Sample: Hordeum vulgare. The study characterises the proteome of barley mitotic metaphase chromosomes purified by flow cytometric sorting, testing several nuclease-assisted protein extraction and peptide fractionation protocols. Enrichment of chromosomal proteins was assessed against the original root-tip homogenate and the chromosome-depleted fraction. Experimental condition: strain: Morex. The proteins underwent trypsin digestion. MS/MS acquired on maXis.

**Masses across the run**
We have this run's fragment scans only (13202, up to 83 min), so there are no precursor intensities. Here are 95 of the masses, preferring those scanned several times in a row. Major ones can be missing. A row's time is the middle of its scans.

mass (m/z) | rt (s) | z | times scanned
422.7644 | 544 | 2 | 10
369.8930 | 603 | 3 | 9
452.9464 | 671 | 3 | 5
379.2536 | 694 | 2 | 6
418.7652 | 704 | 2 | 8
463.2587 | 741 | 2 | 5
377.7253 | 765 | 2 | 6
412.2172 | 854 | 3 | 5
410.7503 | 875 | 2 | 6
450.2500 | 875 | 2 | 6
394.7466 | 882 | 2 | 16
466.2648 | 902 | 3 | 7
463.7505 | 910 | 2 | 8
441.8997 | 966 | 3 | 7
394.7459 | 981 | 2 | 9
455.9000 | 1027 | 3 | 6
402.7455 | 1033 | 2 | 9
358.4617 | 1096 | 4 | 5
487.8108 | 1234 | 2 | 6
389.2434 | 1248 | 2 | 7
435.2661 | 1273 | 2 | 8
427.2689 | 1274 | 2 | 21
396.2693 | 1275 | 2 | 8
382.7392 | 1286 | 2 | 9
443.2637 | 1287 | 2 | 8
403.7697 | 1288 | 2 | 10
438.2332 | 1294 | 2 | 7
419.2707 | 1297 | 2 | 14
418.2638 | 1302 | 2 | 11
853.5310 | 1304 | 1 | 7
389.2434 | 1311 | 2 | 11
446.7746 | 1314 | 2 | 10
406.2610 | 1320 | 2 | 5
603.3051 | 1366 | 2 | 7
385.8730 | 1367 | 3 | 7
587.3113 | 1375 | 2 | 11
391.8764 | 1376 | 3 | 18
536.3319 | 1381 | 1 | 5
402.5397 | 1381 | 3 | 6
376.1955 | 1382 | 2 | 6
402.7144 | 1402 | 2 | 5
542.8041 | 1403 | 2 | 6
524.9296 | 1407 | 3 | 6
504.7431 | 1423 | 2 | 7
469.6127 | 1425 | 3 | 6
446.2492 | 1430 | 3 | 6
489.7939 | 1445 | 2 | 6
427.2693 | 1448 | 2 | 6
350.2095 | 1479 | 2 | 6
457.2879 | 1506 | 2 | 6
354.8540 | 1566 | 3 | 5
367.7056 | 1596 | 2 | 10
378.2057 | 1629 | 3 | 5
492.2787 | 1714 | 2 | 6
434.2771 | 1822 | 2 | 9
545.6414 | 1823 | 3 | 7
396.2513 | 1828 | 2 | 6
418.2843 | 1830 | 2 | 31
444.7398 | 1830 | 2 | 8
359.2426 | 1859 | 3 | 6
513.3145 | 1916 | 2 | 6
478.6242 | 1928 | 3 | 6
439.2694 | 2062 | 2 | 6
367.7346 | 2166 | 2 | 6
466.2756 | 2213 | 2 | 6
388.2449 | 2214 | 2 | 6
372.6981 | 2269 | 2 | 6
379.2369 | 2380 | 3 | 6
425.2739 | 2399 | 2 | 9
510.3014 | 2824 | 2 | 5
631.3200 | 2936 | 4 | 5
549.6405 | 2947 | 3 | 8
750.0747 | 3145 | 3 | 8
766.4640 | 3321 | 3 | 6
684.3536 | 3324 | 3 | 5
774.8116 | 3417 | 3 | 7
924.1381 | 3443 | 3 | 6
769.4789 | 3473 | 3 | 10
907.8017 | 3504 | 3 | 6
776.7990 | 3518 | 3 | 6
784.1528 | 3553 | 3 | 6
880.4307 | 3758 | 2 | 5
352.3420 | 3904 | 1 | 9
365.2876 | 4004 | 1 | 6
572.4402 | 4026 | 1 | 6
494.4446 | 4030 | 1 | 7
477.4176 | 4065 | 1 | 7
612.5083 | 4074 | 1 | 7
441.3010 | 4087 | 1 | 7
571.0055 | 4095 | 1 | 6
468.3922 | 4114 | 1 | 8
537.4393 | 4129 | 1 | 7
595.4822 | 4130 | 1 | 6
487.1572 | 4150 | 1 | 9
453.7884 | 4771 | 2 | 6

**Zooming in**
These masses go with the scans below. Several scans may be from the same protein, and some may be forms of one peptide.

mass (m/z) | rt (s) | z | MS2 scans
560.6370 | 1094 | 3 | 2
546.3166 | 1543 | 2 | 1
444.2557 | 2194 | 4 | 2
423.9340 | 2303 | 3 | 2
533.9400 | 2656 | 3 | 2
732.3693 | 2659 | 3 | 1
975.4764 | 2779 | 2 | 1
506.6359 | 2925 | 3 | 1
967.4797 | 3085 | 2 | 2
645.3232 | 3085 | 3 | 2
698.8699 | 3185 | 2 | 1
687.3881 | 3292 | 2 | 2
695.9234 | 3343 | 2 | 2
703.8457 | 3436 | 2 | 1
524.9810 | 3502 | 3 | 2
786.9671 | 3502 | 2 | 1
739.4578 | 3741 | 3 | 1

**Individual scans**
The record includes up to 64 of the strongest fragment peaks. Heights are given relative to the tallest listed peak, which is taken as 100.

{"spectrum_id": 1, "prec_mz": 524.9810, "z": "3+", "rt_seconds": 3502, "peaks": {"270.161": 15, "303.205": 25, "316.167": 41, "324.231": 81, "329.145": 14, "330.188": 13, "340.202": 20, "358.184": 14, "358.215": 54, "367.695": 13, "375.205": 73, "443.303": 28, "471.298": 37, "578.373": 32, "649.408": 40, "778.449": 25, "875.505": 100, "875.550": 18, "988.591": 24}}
Fragment assignments: 303.205: y(3) | 578.373: y(5) | 649.408: y(6) | 778.449: y(7) | 875.505: y(8) | 988.591: y(9) | 375.205: b(3) | 324.231: internal-PLL | 358.215: internal-LFP | 471.298: internal-LFPL
Possible sequences:
* NLFPLLPEAFKGVK	99%
Protein: Ketol-acid reductoisomerase (F2D434)

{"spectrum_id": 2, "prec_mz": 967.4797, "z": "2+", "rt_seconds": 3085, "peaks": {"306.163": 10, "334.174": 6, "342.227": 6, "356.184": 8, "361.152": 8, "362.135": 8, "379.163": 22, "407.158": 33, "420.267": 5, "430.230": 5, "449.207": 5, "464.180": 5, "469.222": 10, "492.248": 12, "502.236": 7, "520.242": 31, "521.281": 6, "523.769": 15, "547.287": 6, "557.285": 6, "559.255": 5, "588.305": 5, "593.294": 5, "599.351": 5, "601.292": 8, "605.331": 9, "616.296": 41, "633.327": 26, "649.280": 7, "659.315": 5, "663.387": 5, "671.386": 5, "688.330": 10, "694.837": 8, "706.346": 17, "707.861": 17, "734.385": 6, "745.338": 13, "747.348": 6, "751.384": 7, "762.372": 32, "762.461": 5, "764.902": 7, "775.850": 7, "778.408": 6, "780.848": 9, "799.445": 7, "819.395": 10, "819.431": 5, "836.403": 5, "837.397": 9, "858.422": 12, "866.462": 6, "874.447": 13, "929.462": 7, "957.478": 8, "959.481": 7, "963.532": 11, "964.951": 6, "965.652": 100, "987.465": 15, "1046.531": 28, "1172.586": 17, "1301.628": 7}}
Fragment assignments: 306.163: y(2) | 469.222: y(3) | 616.296: y(4) | 745.338: y(5) | 858.422: y(6) | 987.465: y(7) | 1172.586: y(9) | 1301.628: y(10) | 707.861: y(11)^2 | 874.447: y(14)^2 | 407.158: b(4) | 520.242: b(5) | 633.327: b(6) | 762.372: b(7) | 819.395: b(8) | 502.236: b(5)-H2O | 379.163: a(4) | 492.248: a(5) | 605.331: a(6) | 449.207: internal-DGYI
Possible sequences:
* ADGYILEGKELEFYMR	99%
Protein: 40S ribosomal protein S8 (F2D483)

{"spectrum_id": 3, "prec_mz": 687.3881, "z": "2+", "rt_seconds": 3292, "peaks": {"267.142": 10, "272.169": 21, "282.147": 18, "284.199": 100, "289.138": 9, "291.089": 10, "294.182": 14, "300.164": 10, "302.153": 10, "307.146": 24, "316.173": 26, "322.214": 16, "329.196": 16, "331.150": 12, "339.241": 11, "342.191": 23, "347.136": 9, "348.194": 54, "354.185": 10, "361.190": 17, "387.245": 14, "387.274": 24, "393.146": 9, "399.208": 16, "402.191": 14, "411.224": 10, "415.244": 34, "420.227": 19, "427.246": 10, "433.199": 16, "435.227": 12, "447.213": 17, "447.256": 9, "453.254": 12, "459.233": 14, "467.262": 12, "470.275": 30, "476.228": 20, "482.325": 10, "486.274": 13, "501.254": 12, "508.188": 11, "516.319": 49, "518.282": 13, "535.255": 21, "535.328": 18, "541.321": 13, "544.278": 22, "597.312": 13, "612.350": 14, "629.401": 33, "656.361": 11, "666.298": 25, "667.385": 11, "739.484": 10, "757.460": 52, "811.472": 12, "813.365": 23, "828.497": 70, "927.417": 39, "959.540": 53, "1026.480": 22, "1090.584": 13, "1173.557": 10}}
Fragment assignments: 387.274: y(3) | 516.319: y(4) | 629.401: y(5) | 757.460: y(6) | 828.497: y(7) | 959.540: y(8) | 1090.584: y(9) | 284.199: b(3) | 415.244: b(4) | 811.472: y(7)-NH3 | 387.245: a(4) | 316.173: internal-ALM | 447.213: internal-ALMM
Possible sequences:
* VALMMAQIEVLR	99%
Protein: Ketol-acid reductoisomerase (F2D434)

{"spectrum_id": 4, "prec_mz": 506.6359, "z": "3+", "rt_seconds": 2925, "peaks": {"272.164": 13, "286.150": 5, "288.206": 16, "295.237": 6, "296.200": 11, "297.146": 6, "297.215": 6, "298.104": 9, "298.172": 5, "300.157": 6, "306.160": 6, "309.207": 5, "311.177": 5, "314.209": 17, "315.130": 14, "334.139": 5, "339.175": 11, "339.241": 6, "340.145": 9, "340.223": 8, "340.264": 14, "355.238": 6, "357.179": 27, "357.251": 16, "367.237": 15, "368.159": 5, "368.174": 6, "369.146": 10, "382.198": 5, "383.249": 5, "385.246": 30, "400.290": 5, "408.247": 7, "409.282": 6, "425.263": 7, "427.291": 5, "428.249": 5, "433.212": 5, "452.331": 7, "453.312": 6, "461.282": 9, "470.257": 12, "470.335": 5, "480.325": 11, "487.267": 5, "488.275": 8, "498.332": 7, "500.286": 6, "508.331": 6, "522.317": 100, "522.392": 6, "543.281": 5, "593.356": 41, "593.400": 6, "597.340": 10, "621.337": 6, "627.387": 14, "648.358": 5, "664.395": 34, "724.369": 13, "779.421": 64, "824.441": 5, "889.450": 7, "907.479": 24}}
Fragment assignments: 288.206: y(2) | 425.263: y(3) | 522.317: y(4) | 593.356: y(5) | 664.395: y(6) | 779.421: y(7) | 907.479: y(8) | 272.164: b(3) | 385.246: b(4) | 498.332: b(5) | 367.237: b(4)-H2O | 480.325: b(5)-H2O | 593.400: b(6)-H2O | 357.251: a(4) | 470.335: a(5) | 296.200: internal-SIL-H2O | 306.160: internal-APH | 314.209: internal-SIL | 315.130: internal-QDA | 340.264: internal-ILL | 355.238: internal-LLQ | 357.179: internal-LQD | 427.291: internal-SILL
Possible sequences:
* ASILLLQDAAPHLR	99%
Protein: Predicted protein (LOC123399934, F2E2V8)

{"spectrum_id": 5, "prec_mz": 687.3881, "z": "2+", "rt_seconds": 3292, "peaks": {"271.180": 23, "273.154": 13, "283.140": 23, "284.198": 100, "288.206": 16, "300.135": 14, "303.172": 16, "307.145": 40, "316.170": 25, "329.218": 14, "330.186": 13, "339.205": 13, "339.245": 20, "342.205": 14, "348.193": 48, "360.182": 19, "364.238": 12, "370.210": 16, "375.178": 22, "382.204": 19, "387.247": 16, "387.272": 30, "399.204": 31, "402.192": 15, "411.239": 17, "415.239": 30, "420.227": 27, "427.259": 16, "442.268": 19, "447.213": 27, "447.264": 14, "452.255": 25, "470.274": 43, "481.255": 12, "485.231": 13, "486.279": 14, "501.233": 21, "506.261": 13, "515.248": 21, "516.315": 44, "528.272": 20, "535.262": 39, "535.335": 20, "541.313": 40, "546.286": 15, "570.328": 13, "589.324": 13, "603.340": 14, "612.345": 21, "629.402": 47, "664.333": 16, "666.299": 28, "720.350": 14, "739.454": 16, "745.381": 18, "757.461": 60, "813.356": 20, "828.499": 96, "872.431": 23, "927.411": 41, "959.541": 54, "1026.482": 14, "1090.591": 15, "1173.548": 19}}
The same precursor as scan 3 and at about the same time. The peaks in common include scan 3's b(4), y(3), y(4), y(5), y(6), y(7), y(8) and y(9).
Fragment assignments: 288.206: y(2) | 387.272: y(3) | 516.315: y(4) | 629.402: y(5) | 757.461: y(6) | 828.499: y(7) | 959.541: y(8) | 1090.591: y(9) | 284.198: b(3) | 415.239: b(4) | 546.286: b(5) | 745.381: b(7) | 271.180: y(2)-NH3 | 739.454: y(6)-H2O | 528.272: b(5)-H2O | 387.247: a(4) | 316.170: internal-ALM | 342.205: internal-IEV | 447.213: internal-ALMM
Possible sequences:
* VALMMAQIEVLR	99%
Protein: Ketol-acid reductoisomerase (F2D434)

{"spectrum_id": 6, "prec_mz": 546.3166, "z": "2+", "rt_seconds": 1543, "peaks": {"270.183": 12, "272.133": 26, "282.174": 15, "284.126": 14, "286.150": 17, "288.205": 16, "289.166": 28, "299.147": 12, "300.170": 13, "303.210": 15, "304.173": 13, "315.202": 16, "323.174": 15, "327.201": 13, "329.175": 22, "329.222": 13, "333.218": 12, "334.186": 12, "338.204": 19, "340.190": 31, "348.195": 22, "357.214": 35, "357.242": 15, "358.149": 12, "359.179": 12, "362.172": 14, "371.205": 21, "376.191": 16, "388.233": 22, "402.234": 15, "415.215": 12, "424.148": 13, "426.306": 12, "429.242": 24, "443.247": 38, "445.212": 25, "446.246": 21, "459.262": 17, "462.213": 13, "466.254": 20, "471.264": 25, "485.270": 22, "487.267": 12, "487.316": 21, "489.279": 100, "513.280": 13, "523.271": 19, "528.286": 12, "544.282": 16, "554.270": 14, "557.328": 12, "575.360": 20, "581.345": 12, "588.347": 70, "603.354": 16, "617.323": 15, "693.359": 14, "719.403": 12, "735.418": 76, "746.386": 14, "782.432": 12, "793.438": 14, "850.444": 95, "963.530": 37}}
Fragment assignments: 289.166: y(3) | 388.233: y(4) | 489.279: y(5) | 588.347: y(6) | 735.418: y(7) | 850.444: y(8) | 963.530: y(9) | 357.214: b(3) | 603.354: b(5) | 402.234: b(7)^2 | 459.262: b(9)^2 | 272.133: y(3)-NH3 | 371.205: y(4)-NH3 | 471.264: y(5)-H2O | 340.190: b(3)-NH3 | 329.222: a(3) | 575.360: a(5) | 348.195: internal-FVT | 362.172: internal-DFV | 376.191: internal-IDF
Possible sequences:
* KIDFVTVGGR	99%
Protein: DNA-(apurinic or apyrimidinic site) lyase (LOC123424347, F2EFK8)

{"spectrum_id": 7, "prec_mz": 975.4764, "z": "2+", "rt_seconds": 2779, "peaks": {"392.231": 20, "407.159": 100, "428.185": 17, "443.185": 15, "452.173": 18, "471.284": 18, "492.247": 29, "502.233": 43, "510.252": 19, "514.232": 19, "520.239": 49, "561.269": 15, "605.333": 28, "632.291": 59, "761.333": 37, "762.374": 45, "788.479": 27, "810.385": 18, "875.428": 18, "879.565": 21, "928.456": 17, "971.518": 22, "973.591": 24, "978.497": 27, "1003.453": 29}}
Against scan 2, the neutral mass is about 15.99 Da heavier. The peaks in common include that scan's b(4), b(5) and b(7). Moved by the same mass: that scan's y(4) to 632.291, y(5) to 761.333, y(7) to 1003.453.
Fragment assignments: 632.291: y(4) | 761.333: y(5) | 1003.453: y(7) | 407.159: b(4) | 520.239: b(5) | 762.374: b(7) | 502.233: b(5)-H2O | 492.247: a(5)
Possible sequences:
* ADGYILEGKELEFYM(ox)R	90%
Protein: 40S ribosomal protein S8 (F2D483)

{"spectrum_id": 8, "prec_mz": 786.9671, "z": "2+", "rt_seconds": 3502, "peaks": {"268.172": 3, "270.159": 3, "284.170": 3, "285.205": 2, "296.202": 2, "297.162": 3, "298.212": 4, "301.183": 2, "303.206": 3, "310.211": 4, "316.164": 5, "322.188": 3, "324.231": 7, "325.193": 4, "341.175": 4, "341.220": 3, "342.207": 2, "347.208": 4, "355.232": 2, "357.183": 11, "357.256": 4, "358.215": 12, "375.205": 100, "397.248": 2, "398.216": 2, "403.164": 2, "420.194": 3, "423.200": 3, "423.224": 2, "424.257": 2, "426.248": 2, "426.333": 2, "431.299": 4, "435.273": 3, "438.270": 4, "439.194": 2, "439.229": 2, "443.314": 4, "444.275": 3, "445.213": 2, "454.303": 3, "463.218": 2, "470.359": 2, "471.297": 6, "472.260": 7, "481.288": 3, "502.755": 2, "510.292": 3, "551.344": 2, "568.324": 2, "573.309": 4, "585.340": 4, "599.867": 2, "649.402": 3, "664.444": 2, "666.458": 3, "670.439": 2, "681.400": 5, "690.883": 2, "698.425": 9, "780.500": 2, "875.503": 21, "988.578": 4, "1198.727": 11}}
The same neutral mass as scan 1, at another charge and at about the same time. The peaks in common include that scan's b(3), y(3), y(6), y(8) and y(9).
Fragment assignments: 303.206: y(3) | 431.299: y(4) | 649.402: y(6) | 875.503: y(8) | 988.578: y(9) | 551.344: y(10)^2 | 1198.727: y(11) | 599.867: y(11)^2 | 375.205: b(3) | 472.260: b(4) | 585.340: b(5) | 698.425: b(6) | 568.324: b(5)-NH3 | 681.400: b(6)-NH3 | 347.208: a(3) | 324.231: internal-PLL | 358.215: internal-LFP | 445.213: internal-PEAF | 471.297: internal-LFPL | 573.309: internal-PEAFK
Possible sequences:
* NLFPLLPEAFKGVK	99%
Protein: Ketol-acid reductoisomerase (F2D434)

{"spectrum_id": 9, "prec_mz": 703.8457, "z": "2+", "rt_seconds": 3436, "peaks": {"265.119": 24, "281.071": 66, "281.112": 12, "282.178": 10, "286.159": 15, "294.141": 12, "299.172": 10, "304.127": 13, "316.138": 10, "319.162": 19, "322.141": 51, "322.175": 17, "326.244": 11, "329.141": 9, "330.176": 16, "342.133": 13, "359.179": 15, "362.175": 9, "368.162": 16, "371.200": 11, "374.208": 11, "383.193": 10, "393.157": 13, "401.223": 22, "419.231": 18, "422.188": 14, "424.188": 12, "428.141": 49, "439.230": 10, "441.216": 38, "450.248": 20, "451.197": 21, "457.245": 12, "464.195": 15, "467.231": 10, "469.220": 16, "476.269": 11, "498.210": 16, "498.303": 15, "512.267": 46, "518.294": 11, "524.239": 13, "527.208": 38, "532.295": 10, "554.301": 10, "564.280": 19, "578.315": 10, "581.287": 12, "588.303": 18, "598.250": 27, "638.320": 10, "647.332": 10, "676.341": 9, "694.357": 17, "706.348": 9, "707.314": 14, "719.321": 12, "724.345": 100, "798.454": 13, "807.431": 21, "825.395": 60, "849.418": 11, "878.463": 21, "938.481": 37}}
Fragment assignments: no assignments
Possible sequences: none found

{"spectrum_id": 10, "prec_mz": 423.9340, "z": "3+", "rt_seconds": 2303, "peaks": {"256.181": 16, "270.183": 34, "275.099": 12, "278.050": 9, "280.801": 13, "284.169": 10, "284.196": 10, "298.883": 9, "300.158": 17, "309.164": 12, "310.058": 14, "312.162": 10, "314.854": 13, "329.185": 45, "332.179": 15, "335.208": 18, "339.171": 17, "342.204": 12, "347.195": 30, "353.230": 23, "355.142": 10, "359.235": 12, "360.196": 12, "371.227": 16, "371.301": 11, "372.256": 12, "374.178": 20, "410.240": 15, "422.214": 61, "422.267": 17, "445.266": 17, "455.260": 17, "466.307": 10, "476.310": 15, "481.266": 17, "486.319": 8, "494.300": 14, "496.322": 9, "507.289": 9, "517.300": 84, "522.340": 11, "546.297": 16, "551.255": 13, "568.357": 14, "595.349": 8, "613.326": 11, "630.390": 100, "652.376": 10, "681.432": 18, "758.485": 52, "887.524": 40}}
Fragment assignments: 347.195: y(3) | 517.300: y(5) | 630.390: y(6) | 758.485: y(7) | 887.524: y(8) | 270.183: b(3) | 329.185: y(3)-H2O | 371.227: y(7)-NH3^2 | 494.300: b(5)-H2O | 284.196: internal-IGI | 300.158: internal-GIE | 342.204: internal-VLE
Possible sequences:
* GIVLEKIGIEAK	99%
Protein: Predicted protein (F2D861)

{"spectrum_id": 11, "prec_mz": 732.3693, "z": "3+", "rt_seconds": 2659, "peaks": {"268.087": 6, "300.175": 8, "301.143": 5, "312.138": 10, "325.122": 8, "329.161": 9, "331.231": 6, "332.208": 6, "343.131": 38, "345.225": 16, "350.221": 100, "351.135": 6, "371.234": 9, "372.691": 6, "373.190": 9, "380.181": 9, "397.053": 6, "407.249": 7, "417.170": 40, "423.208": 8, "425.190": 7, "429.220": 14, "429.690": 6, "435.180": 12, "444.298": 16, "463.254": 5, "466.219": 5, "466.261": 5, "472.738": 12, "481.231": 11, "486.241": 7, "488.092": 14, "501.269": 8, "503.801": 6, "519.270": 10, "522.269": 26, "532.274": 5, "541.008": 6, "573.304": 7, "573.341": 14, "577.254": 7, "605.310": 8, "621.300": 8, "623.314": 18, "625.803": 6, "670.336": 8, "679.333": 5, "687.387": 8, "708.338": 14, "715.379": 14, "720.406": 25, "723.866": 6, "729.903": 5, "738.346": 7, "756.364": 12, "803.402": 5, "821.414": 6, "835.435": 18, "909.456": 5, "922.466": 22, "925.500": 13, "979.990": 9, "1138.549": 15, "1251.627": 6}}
Fragment assignments: 345.225: y(3) | 444.298: y(4) | 573.341: y(5) | 720.406: y(6) | 835.435: y(7) | 922.466: y(8) | 1138.549: y(10) | 1251.627: y(11) | 979.990: y(18)^2 | 350.221: b(3) | 407.249: b(4) | 522.269: b(5) | 623.314: b(6) | 429.220: b(8)^2 | 472.738: b(9)^2 | 738.346: b(14)^2 | 332.208: b(3)-H2O | 605.310: b(6)-H2O
Possible sequences:
* VHLGDTPHSLSESDFEVLGR	99%
Protein: Predicted protein (LOC123442604, F2D5K0)

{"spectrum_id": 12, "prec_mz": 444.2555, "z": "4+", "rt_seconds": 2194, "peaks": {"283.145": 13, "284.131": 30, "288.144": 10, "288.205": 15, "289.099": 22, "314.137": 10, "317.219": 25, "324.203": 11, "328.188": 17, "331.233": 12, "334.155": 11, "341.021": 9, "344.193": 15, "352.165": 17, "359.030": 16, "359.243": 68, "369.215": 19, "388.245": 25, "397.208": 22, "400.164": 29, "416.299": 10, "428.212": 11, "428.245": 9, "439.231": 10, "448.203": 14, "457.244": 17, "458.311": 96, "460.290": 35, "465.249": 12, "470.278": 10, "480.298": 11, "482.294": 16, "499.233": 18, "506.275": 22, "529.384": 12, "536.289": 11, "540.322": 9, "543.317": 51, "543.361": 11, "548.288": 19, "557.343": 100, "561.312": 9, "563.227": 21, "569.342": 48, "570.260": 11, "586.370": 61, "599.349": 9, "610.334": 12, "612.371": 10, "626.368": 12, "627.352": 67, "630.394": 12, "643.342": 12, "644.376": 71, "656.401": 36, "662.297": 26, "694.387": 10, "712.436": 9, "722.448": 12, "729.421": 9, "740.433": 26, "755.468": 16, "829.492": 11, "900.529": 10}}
Fragment assignments: no assignments
Possible sequences: none found

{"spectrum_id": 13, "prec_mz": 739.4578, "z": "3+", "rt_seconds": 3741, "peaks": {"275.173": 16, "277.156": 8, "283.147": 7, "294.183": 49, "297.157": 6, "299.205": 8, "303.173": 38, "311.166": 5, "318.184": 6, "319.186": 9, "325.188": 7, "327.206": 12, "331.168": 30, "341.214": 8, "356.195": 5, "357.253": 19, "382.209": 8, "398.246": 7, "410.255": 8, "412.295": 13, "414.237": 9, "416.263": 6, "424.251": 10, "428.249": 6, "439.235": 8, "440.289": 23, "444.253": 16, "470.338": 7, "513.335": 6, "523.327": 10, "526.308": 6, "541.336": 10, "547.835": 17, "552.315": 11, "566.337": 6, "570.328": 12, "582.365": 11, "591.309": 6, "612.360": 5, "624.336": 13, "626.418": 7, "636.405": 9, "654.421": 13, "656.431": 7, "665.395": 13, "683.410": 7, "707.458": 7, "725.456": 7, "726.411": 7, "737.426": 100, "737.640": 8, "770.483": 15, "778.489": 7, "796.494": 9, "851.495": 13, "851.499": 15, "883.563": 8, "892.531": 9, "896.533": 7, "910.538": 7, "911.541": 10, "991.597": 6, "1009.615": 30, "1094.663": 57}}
Fragment assignments: 357.253: y(3) | 470.338: y(4) | 656.431: y(6) | 770.483: y(7) | 883.563: y(8) | 1094.663: y(10) | 547.835: y(10)^2 | 440.289: b(5) | 541.336: b(6) | 654.421: b(7) | 725.456: b(8) | 796.494: b(9) | 910.538: b(11) | 1009.615: b(12) | 523.327: b(6)-H2O | 636.405: b(7)-H2O | 778.489: b(9)-H2O | 892.531: b(11)-H2O | 991.597: b(12)-H2O | 412.295: a(5) | 325.188: internal-LPN | 327.206: internal-LGGV | 414.237: internal-INSV | 439.235: internal-PNIN
Possible sequences:
* LLGGVTIAAGGVLPNINSVLLPK	99%
Protein: Histone H2A (LOC123401046, F2DKC2)

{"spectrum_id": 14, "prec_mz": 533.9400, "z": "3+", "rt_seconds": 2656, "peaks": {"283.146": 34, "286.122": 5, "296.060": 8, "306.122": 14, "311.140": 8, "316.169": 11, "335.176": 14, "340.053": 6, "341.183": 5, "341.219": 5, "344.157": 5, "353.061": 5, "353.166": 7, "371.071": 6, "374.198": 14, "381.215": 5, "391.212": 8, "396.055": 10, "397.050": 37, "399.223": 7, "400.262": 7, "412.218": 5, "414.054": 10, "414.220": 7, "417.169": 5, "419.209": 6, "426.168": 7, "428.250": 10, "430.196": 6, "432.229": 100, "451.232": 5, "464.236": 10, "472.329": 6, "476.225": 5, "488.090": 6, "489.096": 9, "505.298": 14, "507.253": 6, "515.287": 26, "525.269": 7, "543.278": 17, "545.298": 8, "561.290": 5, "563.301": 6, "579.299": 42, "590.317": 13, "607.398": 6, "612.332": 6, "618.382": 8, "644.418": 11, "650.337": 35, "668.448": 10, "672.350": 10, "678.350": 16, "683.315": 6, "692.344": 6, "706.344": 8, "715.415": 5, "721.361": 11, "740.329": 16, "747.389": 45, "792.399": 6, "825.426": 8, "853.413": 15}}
Fragment assignments: 335.176: y(3) | 432.229: y(4) | 579.299: y(5) | 650.337: y(6) | 747.389: y(7) | 374.198: y(7)^2 | 311.140: b(2) | 426.168: b(3) | 740.329: b(6) | 853.413: b(7) | 414.220: y(4)-H2O | 283.146: a(2) | 286.122: internal-PMG | 316.169: internal-PAF | 428.250: internal-KEGL | 430.196: internal-DKEG
Possible sequences:
* FYDKEGLPAFPMGK	99%
Protein: Ketol-acid reductoisomerase (F2D434)

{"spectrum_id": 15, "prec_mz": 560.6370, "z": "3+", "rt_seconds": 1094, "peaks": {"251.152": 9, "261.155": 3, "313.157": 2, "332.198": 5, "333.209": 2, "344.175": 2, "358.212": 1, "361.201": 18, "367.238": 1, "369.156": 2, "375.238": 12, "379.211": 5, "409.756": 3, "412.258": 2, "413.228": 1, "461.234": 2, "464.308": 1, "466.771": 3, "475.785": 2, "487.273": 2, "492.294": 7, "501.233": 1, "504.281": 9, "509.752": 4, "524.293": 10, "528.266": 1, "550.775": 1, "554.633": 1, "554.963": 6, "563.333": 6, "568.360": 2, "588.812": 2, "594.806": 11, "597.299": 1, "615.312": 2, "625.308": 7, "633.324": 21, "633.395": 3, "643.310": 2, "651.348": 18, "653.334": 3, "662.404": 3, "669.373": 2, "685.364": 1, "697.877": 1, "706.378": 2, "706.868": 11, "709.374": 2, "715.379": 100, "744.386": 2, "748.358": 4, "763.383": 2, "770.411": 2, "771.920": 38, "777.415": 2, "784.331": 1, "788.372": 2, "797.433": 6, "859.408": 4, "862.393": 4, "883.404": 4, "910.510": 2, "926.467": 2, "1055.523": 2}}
Fragment assignments: 375.238: y(3) | 504.281: y(4) | 633.324: y(5) | 748.358: y(6) | 862.393: y(7) | 509.752: y(8)^2 | 594.806: y(10)^2 | 651.348: y(11)^2 | 715.379: y(12)^2 | 771.920: y(13)^2 | 251.152: b(2) | 379.211: b(3) | 492.294: b(4) | 563.333: b(5) | 662.404: b(6) | 409.756: b(7)^2 | 524.293: b(9)^2 | 588.812: b(10)^2 | 653.334: b(11)^2 | 358.212: y(3)-NH3 | 615.312: y(5)-H2O | 550.775: y(9)-NH3^2 | 706.378: y(12)-H2O^2 | 706.868: y(12)-NH3^2 | 361.201: b(3)-H2O | 744.386: b(13)-H2O^2 | 554.633: precursor-H2O^3 | 554.963: precursor-NH3^3 | 412.258: internal-QLAV
Possible sequences:
* HIQLAVRNDEELSR	99%
Protein: Histone H2A (LOC123401046, F2DKC2)

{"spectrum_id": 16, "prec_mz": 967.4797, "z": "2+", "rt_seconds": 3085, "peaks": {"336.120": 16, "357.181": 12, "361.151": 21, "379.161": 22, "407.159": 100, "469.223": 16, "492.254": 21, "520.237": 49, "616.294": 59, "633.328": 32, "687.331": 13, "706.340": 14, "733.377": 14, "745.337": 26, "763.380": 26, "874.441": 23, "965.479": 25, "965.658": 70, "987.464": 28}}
Same precursor as scan 2 and at about the same time. The peaks in common include that scan's b(4), b(5), b(6), y(3), y(4), y(5), y(7) and y(14)^2.
Fragment assignments: 469.223: y(3) | 616.294: y(4) | 745.337: y(5) | 987.464: y(7) | 874.441: y(14)^2 | 407.159: b(4) | 520.237: b(5) | 633.328: b(6) | 733.377: b(13)^2 | 379.161: a(4) | 336.120: internal-DGY
Possible sequences:
* ADGYILEGKELEFYMR	99%
Protein: 40S ribosomal protein S8 (F2D483)

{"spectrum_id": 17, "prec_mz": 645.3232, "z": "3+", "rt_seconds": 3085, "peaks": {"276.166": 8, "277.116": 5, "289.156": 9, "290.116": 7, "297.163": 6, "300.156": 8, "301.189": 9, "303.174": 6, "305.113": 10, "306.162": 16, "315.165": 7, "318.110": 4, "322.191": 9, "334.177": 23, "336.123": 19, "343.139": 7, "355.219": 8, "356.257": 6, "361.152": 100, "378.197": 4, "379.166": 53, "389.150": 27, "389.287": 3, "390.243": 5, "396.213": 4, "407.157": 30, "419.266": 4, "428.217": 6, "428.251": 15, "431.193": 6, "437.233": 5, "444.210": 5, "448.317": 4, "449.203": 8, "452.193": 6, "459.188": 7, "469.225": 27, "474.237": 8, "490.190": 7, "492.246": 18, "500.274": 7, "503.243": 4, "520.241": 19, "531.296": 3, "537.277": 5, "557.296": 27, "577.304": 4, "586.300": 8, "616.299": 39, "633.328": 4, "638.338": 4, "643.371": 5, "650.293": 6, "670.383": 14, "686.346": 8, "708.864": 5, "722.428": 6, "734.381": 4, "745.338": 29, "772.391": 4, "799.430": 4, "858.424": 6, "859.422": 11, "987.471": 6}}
The same neutral mass as scan 2, at another charge and at about the same time. The peaks in common include scan 2's b(5), b(6), y(2), y(3), y(4), y(5), y(6) and y(7).
Fragment assignments: 306.162: y(2) | 469.225: y(3) | 616.299: y(4) | 745.338: y(5) | 858.424: y(6) | 987.471: y(7) | 407.157: b(4) | 520.241: b(5) | 633.328: b(6) | 452.193: y(3)-NH3 | 389.150: b(4)-H2O | 586.300: b(11)-H2O^2 | 379.166: a(4) | 492.246: a(5) | 300.156: internal-LEG | 315.165: internal-EGK | 334.177: internal-GYI | 336.123: internal-DGY | 390.243: internal-YIL | 428.251: internal-LEGK | 444.210: internal-EGKE | 449.203: internal-DGYI | 500.274: internal-KELE
Possible sequences:
* ADGYILEGKELEFYMR	99%
Protein: 40S ribosomal protein S8 (F2D483)

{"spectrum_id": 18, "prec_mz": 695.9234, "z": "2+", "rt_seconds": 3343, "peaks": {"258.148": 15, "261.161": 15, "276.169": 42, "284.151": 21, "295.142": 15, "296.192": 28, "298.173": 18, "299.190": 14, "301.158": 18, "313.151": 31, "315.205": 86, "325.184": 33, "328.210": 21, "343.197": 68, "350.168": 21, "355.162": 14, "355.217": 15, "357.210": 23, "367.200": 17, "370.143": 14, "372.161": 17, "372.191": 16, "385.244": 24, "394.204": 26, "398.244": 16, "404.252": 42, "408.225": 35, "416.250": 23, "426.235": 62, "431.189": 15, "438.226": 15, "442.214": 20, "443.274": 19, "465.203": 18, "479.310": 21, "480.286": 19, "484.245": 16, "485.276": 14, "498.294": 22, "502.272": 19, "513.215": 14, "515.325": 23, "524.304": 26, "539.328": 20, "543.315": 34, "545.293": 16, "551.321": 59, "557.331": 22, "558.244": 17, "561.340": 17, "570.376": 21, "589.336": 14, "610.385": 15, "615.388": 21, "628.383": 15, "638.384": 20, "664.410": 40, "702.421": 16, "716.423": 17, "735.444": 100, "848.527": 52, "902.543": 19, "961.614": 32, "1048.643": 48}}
Fragment assignments: 404.252: y(3) | 551.321: y(4) | 664.410: y(5) | 735.444: y(6) | 848.527: y(7) | 961.614: y(8) | 1048.643: y(9) | 343.197: b(4) | 543.315: b(6) | 258.148: y(2)-H2O | 416.250: y(7)-NH3^2 | 638.384: b(7)-H2O | 315.205: a(4) | 515.325: a(6) | 385.244: internal-SLLA
Possible sequences:
* VSGVSLLALFKEK	99%
Protein: Predicted protein (F2D861)

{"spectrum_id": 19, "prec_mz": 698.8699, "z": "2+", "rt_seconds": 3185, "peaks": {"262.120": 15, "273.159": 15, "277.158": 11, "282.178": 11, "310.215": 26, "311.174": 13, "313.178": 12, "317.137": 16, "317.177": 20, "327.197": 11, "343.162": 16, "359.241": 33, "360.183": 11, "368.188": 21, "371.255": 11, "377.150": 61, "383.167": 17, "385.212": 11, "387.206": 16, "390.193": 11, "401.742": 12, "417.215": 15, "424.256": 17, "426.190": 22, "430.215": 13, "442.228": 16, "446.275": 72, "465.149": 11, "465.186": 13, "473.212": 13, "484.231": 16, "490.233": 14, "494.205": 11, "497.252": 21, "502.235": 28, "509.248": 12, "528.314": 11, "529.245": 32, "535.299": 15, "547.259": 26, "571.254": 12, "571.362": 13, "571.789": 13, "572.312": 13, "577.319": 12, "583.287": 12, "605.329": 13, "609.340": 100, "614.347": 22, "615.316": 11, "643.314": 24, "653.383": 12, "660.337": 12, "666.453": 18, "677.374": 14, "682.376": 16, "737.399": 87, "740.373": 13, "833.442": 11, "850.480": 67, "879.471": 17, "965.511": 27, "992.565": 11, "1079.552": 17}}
Fragment assignments: 359.241: y(3) | 446.275: y(4) | 609.340: y(5) | 737.399: y(6) | 850.480: y(7) | 965.511: y(8) | 1079.552: y(9) | 547.259: b(5) | 660.337: b(6) | 833.442: y(7)-NH3 | 529.245: b(5)-H2O | 643.314: b(6)-NH3 | 343.162: internal-NDL | 377.150: internal-FND | 490.233: internal-IFND
Possible sequences:
* GIFNDLQYSLAR	99%
Protein: Predicted protein (LOC123450467, F2DQ34)

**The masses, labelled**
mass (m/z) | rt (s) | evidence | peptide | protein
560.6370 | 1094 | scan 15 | HIQLAVRNDEELSR | Histone H2A (F2DKC2)
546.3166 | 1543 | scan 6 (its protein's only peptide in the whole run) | KIDFVTVGGR | DNA-(apurinic or apyrimidinic site) lyase (F2EFK8) (rests on one peptide)
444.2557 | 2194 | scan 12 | unknown | -
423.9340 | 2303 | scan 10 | GIVLEKIGIEAK | Predicted protein (F2D861)
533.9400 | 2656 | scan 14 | FYDKEGLPAFPMGK | Ketol-acid reductoisomerase (F2D434)
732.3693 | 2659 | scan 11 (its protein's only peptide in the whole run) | VHLGDTPHSLSESDFEVLGR | Predicted protein (F2D5K0) (rests on one peptide)
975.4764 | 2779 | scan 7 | ADGYILEGKELEFYM(ox)R | 40S ribosomal protein S8 (F2D483)
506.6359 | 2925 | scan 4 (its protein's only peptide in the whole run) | ASILLLQDAAPHLR | Predicted protein (F2E2V8) (rests on one peptide)
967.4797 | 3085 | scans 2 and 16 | ADGYILEGKELEFYMR | 40S ribosomal protein S8 (F2D483)
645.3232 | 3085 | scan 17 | ADGYILEGKELEFYMR | 40S ribosomal protein S8 (F2D483)
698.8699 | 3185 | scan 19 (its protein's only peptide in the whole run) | GIFNDLQYSLAR | Predicted protein (F2DQ34) (rests on one peptide)
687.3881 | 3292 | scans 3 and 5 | VALMMAQIEVLR | Ketol-acid reductoisomerase (F2D434)
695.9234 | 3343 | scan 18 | VSGVSLLALFKEK | Predicted protein (F2D861)
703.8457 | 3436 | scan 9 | unknown | -
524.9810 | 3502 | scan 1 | NLFPLLPEAFKGVK | Ketol-acid reductoisomerase (F2D434)
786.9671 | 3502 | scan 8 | NLFPLLPEAFKGVK | Ketol-acid reductoisomerase (F2D434)
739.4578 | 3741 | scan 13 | LLGGVTIAAGGVLPNINSVLLPK | Histone H2A (F2DKC2)

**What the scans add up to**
- Scans 1, 3, 5, 8 and 14: 3 peptides of Ketol-acid reductoisomerase (F2D434). These scans cover residues 94-107, 403-416 and 450-461 of its 577 residues.
- Scans 10 and 18: 2 peptides of Predicted protein (F2D861). These scans cover residues 48-59 and 124-136 of its 142 residues.
- Scans 13 and 15: 2 peptides of Histone H2A (LOC123401046, F2DKC2). These scans cover residues 86-122 of its 141 residues.